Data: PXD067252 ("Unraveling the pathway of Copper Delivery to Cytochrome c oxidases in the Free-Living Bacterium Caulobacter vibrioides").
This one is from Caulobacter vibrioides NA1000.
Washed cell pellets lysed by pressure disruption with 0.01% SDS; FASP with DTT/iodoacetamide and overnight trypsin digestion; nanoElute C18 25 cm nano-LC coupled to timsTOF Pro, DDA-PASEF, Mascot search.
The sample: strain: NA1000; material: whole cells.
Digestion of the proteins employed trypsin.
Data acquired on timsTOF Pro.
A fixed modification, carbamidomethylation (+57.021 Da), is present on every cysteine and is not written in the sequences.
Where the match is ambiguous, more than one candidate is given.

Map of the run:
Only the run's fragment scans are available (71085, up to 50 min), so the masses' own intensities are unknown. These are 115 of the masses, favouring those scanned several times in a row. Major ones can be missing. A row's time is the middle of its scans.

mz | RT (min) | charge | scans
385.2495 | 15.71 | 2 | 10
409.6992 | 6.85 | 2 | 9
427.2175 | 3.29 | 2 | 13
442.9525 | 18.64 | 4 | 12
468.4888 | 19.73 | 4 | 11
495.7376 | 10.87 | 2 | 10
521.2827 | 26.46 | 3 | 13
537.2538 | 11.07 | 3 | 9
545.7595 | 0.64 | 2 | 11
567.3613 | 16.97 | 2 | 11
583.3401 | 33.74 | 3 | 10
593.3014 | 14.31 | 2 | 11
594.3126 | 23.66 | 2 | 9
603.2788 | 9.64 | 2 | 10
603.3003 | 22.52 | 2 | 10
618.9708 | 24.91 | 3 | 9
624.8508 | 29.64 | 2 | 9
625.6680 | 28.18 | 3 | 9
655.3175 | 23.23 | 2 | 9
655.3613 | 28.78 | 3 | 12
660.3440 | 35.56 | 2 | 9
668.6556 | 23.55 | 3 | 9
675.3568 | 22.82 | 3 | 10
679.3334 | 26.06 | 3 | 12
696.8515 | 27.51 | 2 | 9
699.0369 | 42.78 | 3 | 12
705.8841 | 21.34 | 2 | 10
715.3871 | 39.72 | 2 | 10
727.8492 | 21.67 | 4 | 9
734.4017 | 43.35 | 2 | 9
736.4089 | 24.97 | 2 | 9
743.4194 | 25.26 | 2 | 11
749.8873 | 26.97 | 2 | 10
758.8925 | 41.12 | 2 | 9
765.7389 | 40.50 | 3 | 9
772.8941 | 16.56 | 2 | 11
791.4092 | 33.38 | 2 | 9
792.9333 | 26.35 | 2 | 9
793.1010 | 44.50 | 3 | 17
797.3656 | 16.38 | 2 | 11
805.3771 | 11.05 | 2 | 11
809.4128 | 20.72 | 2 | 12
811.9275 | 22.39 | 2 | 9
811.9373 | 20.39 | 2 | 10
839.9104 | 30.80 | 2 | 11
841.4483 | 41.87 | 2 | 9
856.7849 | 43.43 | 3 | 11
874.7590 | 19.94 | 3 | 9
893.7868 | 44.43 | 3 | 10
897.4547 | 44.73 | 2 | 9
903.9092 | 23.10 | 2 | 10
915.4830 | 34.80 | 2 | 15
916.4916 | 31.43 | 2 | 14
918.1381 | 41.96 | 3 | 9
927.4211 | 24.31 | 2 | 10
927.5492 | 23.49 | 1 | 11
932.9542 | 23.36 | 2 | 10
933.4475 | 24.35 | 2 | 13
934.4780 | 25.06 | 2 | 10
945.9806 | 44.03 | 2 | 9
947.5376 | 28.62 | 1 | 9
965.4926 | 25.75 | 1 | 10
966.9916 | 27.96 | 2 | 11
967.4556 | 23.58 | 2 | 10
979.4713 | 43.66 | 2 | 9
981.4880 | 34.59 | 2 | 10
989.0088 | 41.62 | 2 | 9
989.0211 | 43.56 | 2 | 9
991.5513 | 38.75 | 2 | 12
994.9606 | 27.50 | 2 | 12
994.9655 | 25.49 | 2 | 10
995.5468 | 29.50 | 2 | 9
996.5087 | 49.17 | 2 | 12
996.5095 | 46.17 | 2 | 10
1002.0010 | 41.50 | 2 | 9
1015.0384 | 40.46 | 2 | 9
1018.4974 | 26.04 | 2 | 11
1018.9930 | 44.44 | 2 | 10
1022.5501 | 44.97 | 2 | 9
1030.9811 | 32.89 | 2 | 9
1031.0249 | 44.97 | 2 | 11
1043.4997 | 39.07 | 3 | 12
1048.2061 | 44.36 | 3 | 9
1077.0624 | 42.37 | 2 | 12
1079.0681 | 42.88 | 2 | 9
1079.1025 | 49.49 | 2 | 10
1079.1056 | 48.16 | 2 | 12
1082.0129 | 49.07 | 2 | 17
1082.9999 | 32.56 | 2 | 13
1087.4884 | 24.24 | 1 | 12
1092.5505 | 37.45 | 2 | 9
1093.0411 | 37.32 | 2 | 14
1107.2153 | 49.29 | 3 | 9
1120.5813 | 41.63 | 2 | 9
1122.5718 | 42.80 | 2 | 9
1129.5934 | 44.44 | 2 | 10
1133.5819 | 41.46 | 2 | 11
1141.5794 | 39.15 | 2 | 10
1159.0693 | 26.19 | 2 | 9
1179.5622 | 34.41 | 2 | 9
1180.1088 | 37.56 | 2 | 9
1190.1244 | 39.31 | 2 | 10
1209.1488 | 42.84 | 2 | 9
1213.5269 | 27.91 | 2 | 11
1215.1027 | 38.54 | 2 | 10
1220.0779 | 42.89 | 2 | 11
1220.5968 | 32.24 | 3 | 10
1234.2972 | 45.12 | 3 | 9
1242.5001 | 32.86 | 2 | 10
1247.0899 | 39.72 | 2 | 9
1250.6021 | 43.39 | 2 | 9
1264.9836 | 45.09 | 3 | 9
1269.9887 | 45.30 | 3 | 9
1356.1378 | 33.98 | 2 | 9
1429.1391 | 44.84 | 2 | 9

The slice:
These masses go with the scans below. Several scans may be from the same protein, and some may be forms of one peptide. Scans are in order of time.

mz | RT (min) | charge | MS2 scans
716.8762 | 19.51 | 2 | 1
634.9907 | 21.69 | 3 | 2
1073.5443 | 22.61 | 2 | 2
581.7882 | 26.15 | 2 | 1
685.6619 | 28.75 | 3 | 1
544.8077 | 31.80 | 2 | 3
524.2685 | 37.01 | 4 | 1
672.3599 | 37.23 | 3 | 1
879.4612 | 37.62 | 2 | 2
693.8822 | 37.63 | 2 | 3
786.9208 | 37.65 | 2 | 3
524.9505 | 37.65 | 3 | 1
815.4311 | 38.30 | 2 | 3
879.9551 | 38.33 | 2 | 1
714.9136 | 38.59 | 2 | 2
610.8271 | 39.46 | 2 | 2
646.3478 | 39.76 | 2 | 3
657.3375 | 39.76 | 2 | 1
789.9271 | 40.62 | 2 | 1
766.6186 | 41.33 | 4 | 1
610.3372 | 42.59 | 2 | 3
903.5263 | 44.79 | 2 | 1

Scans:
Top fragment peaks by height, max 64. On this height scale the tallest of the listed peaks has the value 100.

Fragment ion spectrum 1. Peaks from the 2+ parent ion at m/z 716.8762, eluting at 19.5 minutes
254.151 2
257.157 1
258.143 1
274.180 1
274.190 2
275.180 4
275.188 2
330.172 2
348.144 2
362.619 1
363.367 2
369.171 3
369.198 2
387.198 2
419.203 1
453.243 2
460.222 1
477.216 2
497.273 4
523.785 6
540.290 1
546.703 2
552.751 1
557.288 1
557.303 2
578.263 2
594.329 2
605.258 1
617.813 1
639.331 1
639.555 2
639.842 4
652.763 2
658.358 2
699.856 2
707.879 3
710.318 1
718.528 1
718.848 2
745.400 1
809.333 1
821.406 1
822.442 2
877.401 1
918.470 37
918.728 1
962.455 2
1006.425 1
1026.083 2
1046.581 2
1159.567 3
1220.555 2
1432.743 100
Sequence: no reliable match

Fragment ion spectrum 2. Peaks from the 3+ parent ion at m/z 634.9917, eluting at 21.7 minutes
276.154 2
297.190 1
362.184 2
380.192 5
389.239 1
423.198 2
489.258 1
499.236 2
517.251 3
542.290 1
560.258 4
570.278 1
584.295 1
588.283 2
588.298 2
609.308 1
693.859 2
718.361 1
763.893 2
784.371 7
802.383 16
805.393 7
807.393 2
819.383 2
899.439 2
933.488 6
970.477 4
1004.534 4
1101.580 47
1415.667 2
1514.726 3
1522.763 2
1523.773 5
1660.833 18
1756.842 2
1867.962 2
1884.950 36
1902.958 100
Sequence: EIHHAVDPAKSDDVLEK (secure)
From: Integral membrane protein (CCNA_00352, A0A0H3C4C4)
Fragment ions:
- 276.15: y2+
- 297.19: int PAK
- 362.18: b3-H2O+
- 380.19: b3+
- 389.24: y3+
- 423.20: int HAVD
- 489.26: a4+
- 499.24: b4-H2O+
- 517.25: b4+
- 542.29: y10-H2O++
- 570.28: b5-H2O+
- 584.30: b11-H2O++
- 588.28: b5+
- 693.86: y13++
- 718.36: y6+
- 784.37: b7-H2O+
- 802.38: b7+
- 805.39: y7+
- 899.44: b8+
- 933.49: y8+
- 970.48: b9+
- 1004.53: y9+
- 1101.58: y10+
- 1415.67: b13+
- 1514.73: b14+
- 1523.77: y14+
- 1660.83: y15+
- 1756.84: b16+
- 1902.96: prec+

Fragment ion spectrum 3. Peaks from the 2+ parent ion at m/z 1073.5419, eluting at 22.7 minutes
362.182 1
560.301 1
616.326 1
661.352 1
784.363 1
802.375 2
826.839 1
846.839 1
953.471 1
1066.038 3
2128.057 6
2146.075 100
Sequence: EIHHAVDPAKSDDVLEKDK (uncertain)
From: Integral membrane protein (CCNA_00352, A0A0H3C4C4), if the peptide is right
Fragment ions:
- 362.18: b3-H2O+
- 784.36: b7-H2O+
- 802.38: b7+
- 2146.08: prec+

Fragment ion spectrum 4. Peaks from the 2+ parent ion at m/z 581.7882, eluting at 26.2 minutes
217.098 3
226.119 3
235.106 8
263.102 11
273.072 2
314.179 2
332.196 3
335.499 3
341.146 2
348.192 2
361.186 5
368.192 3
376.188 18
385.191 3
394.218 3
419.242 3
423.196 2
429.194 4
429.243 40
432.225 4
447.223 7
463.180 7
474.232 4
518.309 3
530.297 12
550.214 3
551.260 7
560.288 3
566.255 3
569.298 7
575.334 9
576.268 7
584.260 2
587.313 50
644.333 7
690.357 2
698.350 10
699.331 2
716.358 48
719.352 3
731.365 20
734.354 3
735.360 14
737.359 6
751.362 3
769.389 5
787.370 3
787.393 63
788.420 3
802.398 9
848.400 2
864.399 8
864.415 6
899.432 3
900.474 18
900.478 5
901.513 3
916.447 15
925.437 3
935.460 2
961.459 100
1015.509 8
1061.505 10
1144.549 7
Sequence: FDIAEGTPQGK (secure)
From: Malate dehydrogenase (mdh, B8GVT2)
Fragment ions:
- 226.12: int PQ
- 235.11: a2+
- 263.10: b2+
- 314.18: y3-H2O+
- 332.20: y3+
- 348.19: a3+
- 376.19: b3+
- 385.19: y8-H2O++
- 429.24: y4+
- 447.22: b4+
- 530.30: y5+
- 569.30: y6-H2O+
- 576.27: b5+
- 587.31: y6+
- 698.35: y7-H2O+
- 699.33: y7-NH3+
- 716.36: y7+
- 769.39: y8-H2O+
- 787.39: y8+
- 900.48: y9+
- 1015.51: y10+

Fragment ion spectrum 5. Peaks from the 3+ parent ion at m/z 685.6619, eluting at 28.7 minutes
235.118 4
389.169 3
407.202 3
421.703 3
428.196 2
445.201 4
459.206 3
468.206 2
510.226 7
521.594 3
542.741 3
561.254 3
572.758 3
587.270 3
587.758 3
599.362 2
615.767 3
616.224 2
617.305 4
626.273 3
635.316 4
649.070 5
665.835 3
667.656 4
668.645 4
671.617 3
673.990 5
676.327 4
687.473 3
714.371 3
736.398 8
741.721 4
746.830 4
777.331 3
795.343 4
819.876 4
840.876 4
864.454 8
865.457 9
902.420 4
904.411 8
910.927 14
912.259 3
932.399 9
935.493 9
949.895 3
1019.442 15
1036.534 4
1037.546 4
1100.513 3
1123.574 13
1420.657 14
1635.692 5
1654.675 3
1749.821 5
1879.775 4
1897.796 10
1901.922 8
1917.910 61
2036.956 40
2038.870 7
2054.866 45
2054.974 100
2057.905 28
Sequence: HPAITDCHSTAGAGDYLLR (secure)
From: AsnC-family transcriptional regulator (CCNA_02981, A0A0H3CB46)
Fragment ions:
- 235.12: b2+
- 389.17: b7-H2O++
- 510.23: b9++
- 615.77: b12-H2O++
- 617.31: b6-H2O+
- 635.32: b6+
- 736.40: y6+
- 777.33: b7-H2O+
- 795.34: b7+
- 864.45: y8+
- 865.46: y8+ 13C
- 902.42: y17-NH3++
- 904.41: a8+
- 910.93: y17++
- 932.40: b8+
- 935.49: y9+
- 1019.44: b9+
- 1036.53: y10+
- 1037.55: y10+ 13C
- 1123.57: y11+
- 1420.66: y13+
- 1654.68: b16+
- 1749.82: y16+
- 1917.91: y18+
- 2054.97: prec+

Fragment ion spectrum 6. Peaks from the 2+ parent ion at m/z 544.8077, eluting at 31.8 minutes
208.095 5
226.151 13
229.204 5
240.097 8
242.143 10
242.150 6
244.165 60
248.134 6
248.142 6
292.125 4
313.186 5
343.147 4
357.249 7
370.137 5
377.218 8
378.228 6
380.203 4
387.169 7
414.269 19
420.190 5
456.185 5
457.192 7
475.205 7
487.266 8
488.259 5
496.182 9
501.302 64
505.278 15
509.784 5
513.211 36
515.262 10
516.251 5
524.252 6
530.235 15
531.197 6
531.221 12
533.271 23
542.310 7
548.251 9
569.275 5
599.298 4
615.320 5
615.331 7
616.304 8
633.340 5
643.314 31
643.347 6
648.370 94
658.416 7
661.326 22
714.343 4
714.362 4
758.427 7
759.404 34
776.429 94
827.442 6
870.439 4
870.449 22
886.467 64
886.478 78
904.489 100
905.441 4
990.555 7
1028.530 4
Sequence: ALQQFSGLPK (secure)
From: Malate dehydrogenase (mdh, B8GVT2)
Fragment ions:
- 242.15: y5-H2O++
- 244.17: y2+
- 313.19: b3+
- 357.25: y3+
- 380.20: y7-NH3++
- 414.27: y4+
- 420.19: int QFSG
- 501.30: y5+
- 648.37: y6+
- 714.36: b7-H2O+
- 759.40: y7-NH3+
- 776.43: y7+
- 827.44: b8-H2O+
- 886.48: y8-H2O+
- 904.49: y8+

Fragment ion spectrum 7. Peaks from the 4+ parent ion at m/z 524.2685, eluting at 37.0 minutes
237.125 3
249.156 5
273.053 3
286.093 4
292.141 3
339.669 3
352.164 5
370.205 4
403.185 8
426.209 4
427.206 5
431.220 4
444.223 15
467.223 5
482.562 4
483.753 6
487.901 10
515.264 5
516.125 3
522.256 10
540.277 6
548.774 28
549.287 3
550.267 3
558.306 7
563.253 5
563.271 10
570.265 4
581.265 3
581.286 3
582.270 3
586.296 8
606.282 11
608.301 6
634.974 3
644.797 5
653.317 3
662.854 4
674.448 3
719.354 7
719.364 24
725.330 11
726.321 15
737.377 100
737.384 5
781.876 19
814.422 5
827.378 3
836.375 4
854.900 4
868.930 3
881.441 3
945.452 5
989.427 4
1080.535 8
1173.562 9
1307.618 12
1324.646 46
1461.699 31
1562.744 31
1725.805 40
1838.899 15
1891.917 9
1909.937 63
Sequence: ALALYTHLDMLDHRPGDR (secure)
From: Acetylspermidine deacetylase (CCNA_02153, A0A0H3CB98)
Fragment ions:
- 426.21: y4-H2O+
- 444.22: y4+
- 467.22: int THLD
- 487.90: y12+++
- 515.26: int LYTH
- 548.77: y9++
- 606.28: y10++
- 719.36: y6-H2O+
- 737.38: y6+
- 781.88: y13++
- 854.90: y14-NH3++
- 1307.62: y11-NH3+
- 1324.65: y11+
- 1461.70: y12+
- 1562.74: y13+
- 1725.81: y14+
- 1838.90: y15+
- 1891.92: y16-H2O+
- 1909.94: y16+

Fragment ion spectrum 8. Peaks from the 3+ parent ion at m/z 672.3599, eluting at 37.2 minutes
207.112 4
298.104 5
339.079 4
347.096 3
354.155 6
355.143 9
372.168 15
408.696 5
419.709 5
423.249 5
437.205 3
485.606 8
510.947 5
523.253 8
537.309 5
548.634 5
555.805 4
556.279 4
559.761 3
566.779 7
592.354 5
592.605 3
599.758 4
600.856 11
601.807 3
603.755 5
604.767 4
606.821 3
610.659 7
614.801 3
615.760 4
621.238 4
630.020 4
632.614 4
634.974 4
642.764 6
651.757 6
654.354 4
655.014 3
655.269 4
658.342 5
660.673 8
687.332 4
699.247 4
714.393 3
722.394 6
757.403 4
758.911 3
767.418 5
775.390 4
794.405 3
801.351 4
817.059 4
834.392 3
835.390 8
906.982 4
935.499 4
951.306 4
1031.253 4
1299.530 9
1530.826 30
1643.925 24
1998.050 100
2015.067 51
Sequence: QGWLSQDKLDAIVERTR (probable)
From: Malate dehydrogenase (mdh, B8GVT2)
Fragment ions:
- 354.16: b3-H2O+
- 355.14: b3-NH3+
- 372.17: b3+
- 592.35: y10-NH3++
- 600.86: y10++
- 722.39: y12++
- 757.40: y13-NH3++
- 906.98: y15-NH3++
- 935.50: y16-NH3++
- 1530.83: y13+
- 1643.93: y14+
- 2015.07: prec+

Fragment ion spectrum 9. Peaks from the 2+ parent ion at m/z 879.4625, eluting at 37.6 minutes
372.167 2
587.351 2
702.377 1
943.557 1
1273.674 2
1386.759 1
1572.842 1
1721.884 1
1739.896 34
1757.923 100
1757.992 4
Compared with scan 8, the neutral mass is about 257.15 Da lighter. The peaks in common include scan 8's b3+. Moved by the same mass: that scan's y13+ to 1273.67 (y11+ here), y14+ to 1386.76 (y12+ here).
Sequence: QGWLSQDKLDAIVER (probable)
From: Malate dehydrogenase (mdh, B8GVT2)
Fragment ions:
- 372.17: b3+
- 587.35: y5+
- 702.38: y6+
- 943.56: y8+
- 1273.67: y11+
- 1386.76: y12+
- 1572.84: y13+
- 1757.92: prec+

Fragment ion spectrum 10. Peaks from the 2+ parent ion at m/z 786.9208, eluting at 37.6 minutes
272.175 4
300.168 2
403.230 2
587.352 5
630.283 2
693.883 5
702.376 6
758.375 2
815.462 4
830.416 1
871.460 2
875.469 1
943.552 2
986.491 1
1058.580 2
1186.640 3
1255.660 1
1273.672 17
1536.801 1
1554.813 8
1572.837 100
Relative to scan 9, this peptide measures about 185.08 Da lighter. Shared peaks include that scan's y5+, y6+, y8+ and y11+.
Sequence: WLSQDKLDAIVER (secure)
From: Malate dehydrogenase (mdh, B8GVT2)
Fragment ions:
- 272.18: a2+
- 300.17: b2+
- 403.23: y3+
- 587.35: y5+
- 630.28: b5+
- 693.88: y12++
- 702.38: y6+
- 758.38: b6+
- 815.46: y7+
- 871.46: b7+
- 943.55: y8+
- 986.49: b8+
- 1058.58: y9+
- 1186.64: y10+
- 1255.66: y11-H2O+
- 1273.67: y11+
- 1572.84: prec+

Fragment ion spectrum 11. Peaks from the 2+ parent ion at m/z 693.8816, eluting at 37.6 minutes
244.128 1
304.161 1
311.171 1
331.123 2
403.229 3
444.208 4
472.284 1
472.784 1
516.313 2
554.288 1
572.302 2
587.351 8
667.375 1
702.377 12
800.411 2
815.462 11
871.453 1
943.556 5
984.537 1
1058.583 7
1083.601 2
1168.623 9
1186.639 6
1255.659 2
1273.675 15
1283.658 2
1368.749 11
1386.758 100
Against scan 10, this peptide measures about 186.08 Da lighter. The peaks in common include that scan's y3+, y5+, y6+, y7+, y8+, y9+, y10+ and y11+. Shifted by that mass: scan 10's b5+ to 444.21 (b4+ here), b6+ to 572.30 (b5+ here), b8+ to 800.41 (b7+ here).
Sequence: LSQDKLDAIVER (secure)
From: Malate dehydrogenase (mdh, B8GVT2)
Fragment ions:
- 244.13: int DK
- 304.16: y2+
- 311.17: b3-H2O+
- 331.12: int SQD
- 403.23: y3+
- 444.21: b4+
- 472.28: y8++
- 472.78: y8++ 13C
- 516.31: y4+
- 554.29: b5-H2O+
- 572.30: b5+
- 587.35: y5+
- 667.38: b6-H2O+
- 702.38: y6+
- 800.41: b7+
- 815.46: y7+
- 871.45: b8+
- 943.56: y8+
- 984.54: b9+
- 1058.58: y9+
- 1083.60: b10+
- 1168.62: y10-H2O+
- 1186.64: y10+
- 1255.66: y11-H2O+
- 1273.68: y11+
- 1386.76: prec+

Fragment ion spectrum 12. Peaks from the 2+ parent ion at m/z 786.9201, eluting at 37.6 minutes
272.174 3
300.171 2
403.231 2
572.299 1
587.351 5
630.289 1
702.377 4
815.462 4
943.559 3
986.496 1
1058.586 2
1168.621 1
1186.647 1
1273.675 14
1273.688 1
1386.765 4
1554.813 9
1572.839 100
Same precursor as scan 10 and at about the same time. Recurring here: that scan's y3+, y5+, y6+, y7+, y8+, y9+, y10+ and y11+.
Sequence: WLSQDKLDAIVER (secure)
From: Malate dehydrogenase (mdh, B8GVT2)
Fragment ions:
- 272.17: a2+
- 300.17: b2+
- 403.23: y3+
- 587.35: y5+
- 630.29: b5+
- 702.38: y6+
- 815.46: y7+
- 943.56: y8+
- 986.50: b8+
- 1058.59: y9+
- 1186.65: y10+
- 1273.68: y11+
- 1386.77: y12+
- 1572.84: prec+

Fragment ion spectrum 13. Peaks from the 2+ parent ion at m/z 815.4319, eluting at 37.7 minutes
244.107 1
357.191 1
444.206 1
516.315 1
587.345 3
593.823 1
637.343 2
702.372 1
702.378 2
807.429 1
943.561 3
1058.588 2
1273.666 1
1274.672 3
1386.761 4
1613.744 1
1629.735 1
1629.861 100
Compared with scan 10, the neutral mass is about 57.02 Da heavier. The peaks in common include scan 10's y5+, y6+, y8+, y9+ and y11+. Moved by the same mass: that scan's b2+ to 357.19 (b3+ here).
Sequence: GWLSQDKLDAIVER (secure)
From: Malate dehydrogenase (mdh, B8GVT2)
Fragment ions:
- 244.11: b2+
- 357.19: b3+
- 516.32: y4+
- 587.35: y5+
- 593.82: y10++
- 637.34: y11++
- 702.38: y6+
- 943.56: y8+
- 1058.59: y9+
- 1273.67: y11+
- 1386.76: y12+
- 1629.86: prec+

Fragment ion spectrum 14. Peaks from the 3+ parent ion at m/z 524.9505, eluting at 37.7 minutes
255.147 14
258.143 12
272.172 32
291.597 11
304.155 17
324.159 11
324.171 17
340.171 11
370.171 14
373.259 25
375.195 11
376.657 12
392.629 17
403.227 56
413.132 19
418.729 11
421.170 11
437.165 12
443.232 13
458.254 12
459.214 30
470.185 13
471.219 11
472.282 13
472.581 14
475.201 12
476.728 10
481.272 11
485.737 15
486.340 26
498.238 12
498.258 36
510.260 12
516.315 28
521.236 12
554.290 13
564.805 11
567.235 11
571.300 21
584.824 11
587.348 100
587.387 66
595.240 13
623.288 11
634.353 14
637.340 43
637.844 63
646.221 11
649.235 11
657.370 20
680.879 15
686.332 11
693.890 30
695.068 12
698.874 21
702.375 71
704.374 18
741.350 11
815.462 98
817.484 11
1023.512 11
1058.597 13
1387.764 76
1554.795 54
The same neutral mass as scan 10, at another charge and at about the same time. Shared peaks include that scan's y3+, y5+, y6+, y7+, y9+ and y12++.
Sequence: WLSQDKLDAIVER (secure)
From: Malate dehydrogenase (mdh, B8GVT2)
Fragment ions:
- 272.17: a2+
- 403.23: y3+
- 472.28: y8++
- 498.24: b4-NH3+
- 516.32: y4+
- 584.82: y10-H2O++
- 587.35: y5+
- 637.34: y11++
- 637.84: y11++ 13C
- 693.89: y12++
- 702.38: y6+
- 741.35: b6-NH3+
- 815.46: y7+
- 1058.60: y9+

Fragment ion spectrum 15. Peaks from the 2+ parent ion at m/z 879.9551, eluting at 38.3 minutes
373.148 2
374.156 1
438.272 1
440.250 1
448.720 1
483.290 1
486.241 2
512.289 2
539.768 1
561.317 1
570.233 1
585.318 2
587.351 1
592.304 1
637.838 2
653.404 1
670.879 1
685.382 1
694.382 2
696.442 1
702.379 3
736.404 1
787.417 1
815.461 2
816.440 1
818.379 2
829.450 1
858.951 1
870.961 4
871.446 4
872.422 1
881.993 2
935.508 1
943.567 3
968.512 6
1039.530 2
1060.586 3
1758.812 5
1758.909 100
Relative to scan 9, the neutral mass is about 0.99 Da heavier. Recurring here: that scan's y5+, y6+ and y8+.
Sequence: QGWLSQ[Deamidated]DKLDAIVER (favoured); else Q[Deamidated]GWLSQDKLDAIVER (outside chance)
Localization is not certain.
From: Malate dehydrogenase (mdh, B8GVT2)
Fragment ions (first sequence):
- 585.32: y10-H2O++
- 587.35: y5+
- 637.84: y11++
- 685.38: y12-H2O++
- 694.38: y12++
- 702.38: y6+
- 787.42: y13++
- 815.46: y7+
- 870.96: prec-H2O++
- 871.45: prec-NH3++
- 943.57: y8+
- 1039.53: b9-H2O+
- 1758.91: prec+

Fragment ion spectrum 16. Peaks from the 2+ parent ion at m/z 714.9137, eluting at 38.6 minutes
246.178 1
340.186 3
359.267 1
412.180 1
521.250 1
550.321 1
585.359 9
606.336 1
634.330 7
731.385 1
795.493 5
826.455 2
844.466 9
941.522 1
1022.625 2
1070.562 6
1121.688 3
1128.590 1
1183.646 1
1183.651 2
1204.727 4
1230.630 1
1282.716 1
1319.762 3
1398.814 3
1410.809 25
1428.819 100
Sequence: HST[Dehydrated]VGGLPLPELVK (probable); else HS[Dehydrated]TVGGLPLPELVK (outside chance)
Localization is not certain.
From: Malate dehydrogenase (mdh, B8GVT2)
Fragment ions (first sequence):
- 246.18: y2+
- 340.19: int LPE
- 359.27: y3+
- 521.25: b6+
- 550.32: int PLPEL
- 585.36: y5+
- 606.34: a7+
- 634.33: b7+
- 731.39: b8+
- 795.49: y7+
- 826.46: b9-H2O+
- 844.47: b9+
- 941.52: b10+
- 1022.63: y10+
- 1070.56: b11+
- 1121.69: y11+
- 1183.65: b12+
- 1204.73: y12+
- 1282.72: b13+
- 1428.82: prec+

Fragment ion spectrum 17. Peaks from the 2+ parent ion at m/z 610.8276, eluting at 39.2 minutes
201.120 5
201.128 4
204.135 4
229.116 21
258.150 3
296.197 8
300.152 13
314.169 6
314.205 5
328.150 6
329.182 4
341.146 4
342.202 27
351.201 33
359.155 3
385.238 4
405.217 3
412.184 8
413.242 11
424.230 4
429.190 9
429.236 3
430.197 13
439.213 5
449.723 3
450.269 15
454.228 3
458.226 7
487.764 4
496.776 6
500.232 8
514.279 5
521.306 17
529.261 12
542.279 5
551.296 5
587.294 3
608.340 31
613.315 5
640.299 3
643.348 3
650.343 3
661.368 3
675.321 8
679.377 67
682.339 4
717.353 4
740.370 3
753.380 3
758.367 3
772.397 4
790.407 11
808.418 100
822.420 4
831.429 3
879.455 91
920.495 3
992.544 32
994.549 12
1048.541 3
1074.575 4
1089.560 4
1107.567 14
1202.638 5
Sequence: LDIAEASAVFGK (secure)
From: Malate dehydrogenase (mdh, B8GVT2)
Fragment ions:
- 201.12: a2+
- 204.14: y2+
- 229.12: b2+
- 314.17: int IAE
- 314.21: a3+
- 329.18: int ASAV
- 342.20: b3+
- 351.20: y3+
- 359.16: int AEAS
- 413.24: b4+
- 450.27: y4+
- 487.76: y10-H2O++
- 496.78: y10++
- 521.31: y5+
- 542.28: b5+
- 608.34: y6+
- 613.32: b6+
- 661.37: y7-H2O+
- 679.38: y7+
- 682.34: b7-H2O+
- 753.38: b8-H2O+
- 790.41: y8-H2O+
- 808.42: y8+
- 879.46: y9+
- 992.54: y10+
- 1089.56: y11-H2O+
- 1107.57: y11+

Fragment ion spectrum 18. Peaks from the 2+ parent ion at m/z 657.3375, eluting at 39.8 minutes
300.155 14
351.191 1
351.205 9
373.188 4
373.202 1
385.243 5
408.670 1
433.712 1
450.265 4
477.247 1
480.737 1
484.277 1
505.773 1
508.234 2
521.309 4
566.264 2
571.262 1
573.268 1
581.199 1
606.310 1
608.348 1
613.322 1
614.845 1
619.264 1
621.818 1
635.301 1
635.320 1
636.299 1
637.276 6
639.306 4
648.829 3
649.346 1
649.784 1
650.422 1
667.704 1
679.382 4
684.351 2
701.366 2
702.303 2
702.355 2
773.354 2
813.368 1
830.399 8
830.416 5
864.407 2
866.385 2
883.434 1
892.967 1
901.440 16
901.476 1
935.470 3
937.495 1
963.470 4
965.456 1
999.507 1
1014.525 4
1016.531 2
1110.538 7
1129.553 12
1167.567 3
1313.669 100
Against scan 17, the neutral mass is about 93.02 Da heavier. Recurring here: that scan's y3+, y4+, y5+, y6+ and y7+. Shifted by that mass: that scan's b5+ to 635.30 (b6+ here), y8+ to 901.44 (y9+ here).
Sequence: ALDIAEASAVFGK and a sodium ion in place of a proton (+21.982 Da), position not fixed by the fragments (probable)
From: Malate dehydrogenase (mdh, B8GVT2)
Fragment ions:
- 300.16: b3+
- 351.21: y3+
- 450.27: y4+
- 484.28: b5+
- 521.31: y5+
- 608.35: y6+
- 621.82: y12++
- 635.30: b6+
- 648.83: prec-NH3++
- 679.38: y7+
- 813.37: y8-NH3+
- 830.40: y8+
- 864.41: b9+
- 883.43: y9-H2O+
- 901.44: y9+
- 963.47: b10+
- 1014.53: y10+
- 1110.54: b11+
- 1129.55: y11+
- 1167.57: b12+
- 1313.67: prec+

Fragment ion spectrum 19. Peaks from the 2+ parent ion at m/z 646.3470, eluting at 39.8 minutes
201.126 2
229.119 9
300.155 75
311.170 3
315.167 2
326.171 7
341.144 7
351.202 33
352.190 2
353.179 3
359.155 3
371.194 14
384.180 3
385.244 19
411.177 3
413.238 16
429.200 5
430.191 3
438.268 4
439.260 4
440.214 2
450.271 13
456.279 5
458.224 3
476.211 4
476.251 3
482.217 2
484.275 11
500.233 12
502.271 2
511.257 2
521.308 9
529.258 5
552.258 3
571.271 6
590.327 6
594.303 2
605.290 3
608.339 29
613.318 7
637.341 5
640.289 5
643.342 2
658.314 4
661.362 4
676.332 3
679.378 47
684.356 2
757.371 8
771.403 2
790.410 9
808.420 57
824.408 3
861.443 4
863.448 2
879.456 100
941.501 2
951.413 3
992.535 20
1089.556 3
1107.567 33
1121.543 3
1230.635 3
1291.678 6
Relative to scan 18, this peptide measures about 21.98 Da lighter. The peaks in common include scan 18's b3+, b5+, y3+, y4+, y5+, y6+ and y7+. Shifted by that mass: scan 18's b6+ to 613.32, b10+ to 941.50, y8+ to 808.42, y9+ to 879.46, y10+ to 992.54.
Sequence: ALDIAEASAVFGK (secure)
From: Malate dehydrogenase (mdh, B8GVT2)
Fragment ions:
- 229.12: int LD
- 300.16: b3+
- 351.20: y3+
- 359.16: int AEAS
- 385.24: a4+
- 413.24: b4+
- 429.20: int DIAE
- 450.27: y4+
- 456.28: a5+
- 484.28: b5+
- 521.31: y5+
- 590.33: y6-H2O+
- 608.34: y6+
- 613.32: b6+
- 637.34: prec-H2O++
- 661.36: y7-H2O+
- 679.38: y7+
- 684.36: b7+
- 790.41: y8-H2O+
- 808.42: y8+
- 824.41: b9-H2O+
- 861.44: y9-H2O+
- 879.46: y9+
- 941.50: b10+
- 992.54: y10+
- 1089.56: y11-H2O+
- 1107.57: y11+

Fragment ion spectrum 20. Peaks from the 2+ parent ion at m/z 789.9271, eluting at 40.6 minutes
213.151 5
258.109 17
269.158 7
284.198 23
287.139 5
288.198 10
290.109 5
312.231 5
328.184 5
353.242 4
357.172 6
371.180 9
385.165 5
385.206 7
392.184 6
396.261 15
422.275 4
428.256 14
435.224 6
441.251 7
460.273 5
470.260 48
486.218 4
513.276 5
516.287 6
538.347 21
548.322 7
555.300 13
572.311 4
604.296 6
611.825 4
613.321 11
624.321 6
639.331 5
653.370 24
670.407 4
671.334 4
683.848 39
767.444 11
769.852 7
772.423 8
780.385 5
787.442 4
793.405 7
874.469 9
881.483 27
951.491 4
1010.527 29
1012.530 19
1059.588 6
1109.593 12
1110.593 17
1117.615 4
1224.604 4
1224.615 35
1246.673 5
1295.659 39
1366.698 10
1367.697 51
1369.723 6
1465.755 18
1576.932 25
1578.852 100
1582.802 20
Sequence: IVAADVEDLDHLLR (secure)
From: AsnC-family transcriptional regulator (CCNA_02981, A0A0H3CB46)
Fragment ions:
- 258.11: int AAD
- 284.20: b3+
- 288.20: y2+
- 441.25: y7++
- 470.26: b5+
- 538.35: y4+
- 555.30: y9++
- 604.30: y10-NH3++
- 639.33: y11-H2O++
- 653.37: y5+
- 683.85: y12++
- 881.48: y7+
- 1010.53: y8+
- 1109.59: y9+
- 1224.62: y10+
- 1295.66: y11+
- 1366.70: y12+
- 1465.76: y13+
- 1578.85: prec+

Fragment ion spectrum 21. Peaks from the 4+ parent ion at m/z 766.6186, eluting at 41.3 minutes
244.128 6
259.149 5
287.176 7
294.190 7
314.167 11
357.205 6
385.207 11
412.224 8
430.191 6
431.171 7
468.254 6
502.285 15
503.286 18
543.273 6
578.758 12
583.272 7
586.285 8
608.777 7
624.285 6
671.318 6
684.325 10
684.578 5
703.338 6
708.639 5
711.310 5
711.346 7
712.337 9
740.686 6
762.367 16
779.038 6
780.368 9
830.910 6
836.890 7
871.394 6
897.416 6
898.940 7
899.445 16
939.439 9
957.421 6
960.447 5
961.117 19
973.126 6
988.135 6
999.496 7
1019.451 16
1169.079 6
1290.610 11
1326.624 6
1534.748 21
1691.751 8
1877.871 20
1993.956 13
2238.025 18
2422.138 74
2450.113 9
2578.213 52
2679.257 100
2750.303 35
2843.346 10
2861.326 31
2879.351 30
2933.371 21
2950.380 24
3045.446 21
Sequence: LAEATGVSVEDIHAWTLGGHGDDMVPMVR (probable)
From: Malate dehydrogenase (mdh, B8GVT2)
Fragment ions:
- 244.13: int GVS
- 314.17: b3+
- 385.21: b4+
- 468.25: b5-H2O+
- 502.29: y4+
- 543.27: b6+
- 578.76: y10++
- 762.37: prec-NH3++++
- 779.04: y21+++
- 871.39: y16++
- 960.45: y27+++
- 1019.45: y9+
- 2422.14: y22+
- 2578.21: y24+
- 2679.26: y25+
- 2750.30: y26+
- 2861.33: y27-H2O+
- 2879.35: y27+
- 2933.37: y28-NH3+
- 2950.38: y28+

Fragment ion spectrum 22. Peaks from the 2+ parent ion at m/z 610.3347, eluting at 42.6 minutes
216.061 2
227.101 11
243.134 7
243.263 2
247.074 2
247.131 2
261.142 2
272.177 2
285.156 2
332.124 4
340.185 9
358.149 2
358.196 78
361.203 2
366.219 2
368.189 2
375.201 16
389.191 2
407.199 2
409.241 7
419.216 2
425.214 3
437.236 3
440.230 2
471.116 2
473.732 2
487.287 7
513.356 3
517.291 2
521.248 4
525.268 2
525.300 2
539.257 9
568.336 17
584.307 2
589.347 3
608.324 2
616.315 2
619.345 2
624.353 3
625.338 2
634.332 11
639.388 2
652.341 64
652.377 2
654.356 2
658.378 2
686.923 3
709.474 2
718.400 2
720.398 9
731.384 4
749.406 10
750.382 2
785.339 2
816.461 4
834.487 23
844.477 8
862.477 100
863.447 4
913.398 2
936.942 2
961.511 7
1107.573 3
Sequence: HSTVGGLPLPEL (secure)
From: Malate dehydrogenase (mdh, B8GVT2)
Fragment ions:
- 227.10: int PE
- 243.13: y2-H2O+
- 261.14: y2+
- 340.19: y3-H2O+
- 358.20: y3+
- 375.20: b8++
- 407.20: b4-H2O+
- 425.21: b4+
- 437.24: int PLPE
- 521.25: b6-H2O+
- 539.26: b6+
- 568.34: y5+
- 634.33: b7-H2O+
- 652.34: b7+
- 731.38: b8-H2O+
- 834.49: a9+
- 844.48: b9-H2O+
- 862.48: b9+

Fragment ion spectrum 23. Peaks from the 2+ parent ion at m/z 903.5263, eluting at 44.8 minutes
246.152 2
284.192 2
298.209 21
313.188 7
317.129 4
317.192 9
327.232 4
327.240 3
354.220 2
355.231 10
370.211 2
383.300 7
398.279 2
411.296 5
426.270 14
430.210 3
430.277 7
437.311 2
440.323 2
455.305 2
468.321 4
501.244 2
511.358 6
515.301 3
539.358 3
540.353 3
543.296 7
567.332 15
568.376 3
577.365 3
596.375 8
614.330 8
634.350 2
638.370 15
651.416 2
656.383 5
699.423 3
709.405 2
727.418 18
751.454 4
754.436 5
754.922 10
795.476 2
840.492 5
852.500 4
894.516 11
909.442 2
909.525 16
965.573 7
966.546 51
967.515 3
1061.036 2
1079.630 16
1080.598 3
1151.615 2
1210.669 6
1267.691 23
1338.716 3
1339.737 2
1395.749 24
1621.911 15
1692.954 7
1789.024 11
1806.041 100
Sequence: IALIGAGMIGGTLAHIAAR (secure)
From: Malate dehydrogenase (mdh, B8GVT2)
Fragment ions:
- 246.15: y2+
- 298.21: b3+
- 317.13: int GAGM
- 317.19: y3+
- 355.23: int ALIG
- 383.30: a4+
- 411.30: b4+
- 430.28: y4+
- 440.32: a5+
- 468.32: b5+
- 511.36: a6+
- 539.36: b6+
- 567.33: y5+
- 568.38: a7+
- 596.38: b7+
- 634.35: y13++
- 638.37: y6+
- 699.42: a8+
- 709.41: b8-H2O+
- 727.42: b8+
- 751.45: y7+
- 754.92: y16++
- 840.49: b9+
- 852.50: y8+
- 894.52: prec-H2O++
- 909.53: y9+
- 966.55: y10+
- 1079.63: y11+
- 1210.67: y12+
- 1267.69: y13+
- 1338.72: y14+
- 1395.75: y15+
- 1621.91: y17+
- 1692.95: y18+
- 1806.04: prec+

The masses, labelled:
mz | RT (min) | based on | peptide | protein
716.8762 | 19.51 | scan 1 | no label | -
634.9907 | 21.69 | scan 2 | EIHHAVDPAKSDDVLEK | Integral membrane protein (A0A0H3C4C4)
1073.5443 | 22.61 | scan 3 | EIHHAVDPAKSDDVLEKDK (uncertain) | Integral membrane protein (A0A0H3C4C4), if the peptide is right
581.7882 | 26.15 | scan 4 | FDIAEGTPQGK | mdh
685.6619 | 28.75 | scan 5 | HPAITDCHSTAGAGDYLLR | AsnC-family transcriptional regulator (A0A0H3CB46)
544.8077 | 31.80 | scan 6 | ALQQFSGLPK | mdh
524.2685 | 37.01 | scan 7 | ALALYTHLDMLDHRPGDR | Acetylspermidine deacetylase (A0A0H3CB98)
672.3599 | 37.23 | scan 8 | QGWLSQDKLDAIVERTR | mdh
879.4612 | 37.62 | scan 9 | QGWLSQDKLDAIVER | mdh
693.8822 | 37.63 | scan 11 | LSQDKLDAIVER | mdh
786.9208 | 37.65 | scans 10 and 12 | WLSQDKLDAIVER | mdh
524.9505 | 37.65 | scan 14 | WLSQDKLDAIVER | mdh
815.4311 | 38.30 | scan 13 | GWLSQDKLDAIVER | mdh
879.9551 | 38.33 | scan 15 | QGWLSQ[Deamidated]DKLDAIVER (site uncertain) | mdh
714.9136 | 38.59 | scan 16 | HST[Dehydrated]VGGLPLPELVK (site uncertain) | mdh
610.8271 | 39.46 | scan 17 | LDIAEASAVFGK | mdh
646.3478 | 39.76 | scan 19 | ALDIAEASAVFGK | mdh
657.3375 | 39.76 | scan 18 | ALDIAEASAVFGK with a sodium ion in place of a proton (+21.982 Da) (unlocalised) | mdh
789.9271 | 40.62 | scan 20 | IVAADVEDLDHLLR | AsnC-family transcriptional regulator (A0A0H3CB46)
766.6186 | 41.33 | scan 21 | LAEATGVSVEDIHAWTLGGHGDDMVPMVR | mdh
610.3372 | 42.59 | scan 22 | HSTVGGLPLPEL | mdh
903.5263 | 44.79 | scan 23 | IALIGAGMIGGTLAHIAAR | mdh

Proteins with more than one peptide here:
- Scans 4, 6, 8, 9, 10, 11, 12, 13, 14, 15, 16, 17, 18, 19, 21, 22 and 23: 13 peptides of Malate dehydrogenase (mdh, B8GVT2). These scans cover residues 6-24, 33-56, 129-138 and 157-216 of its 320 residues.
- Scans 5 and 20: 2 peptides of AsnC-family transcriptional regulator (CCNA_02981, A0A0H3CB46). These scans cover residues 89-121 of its 152 residues.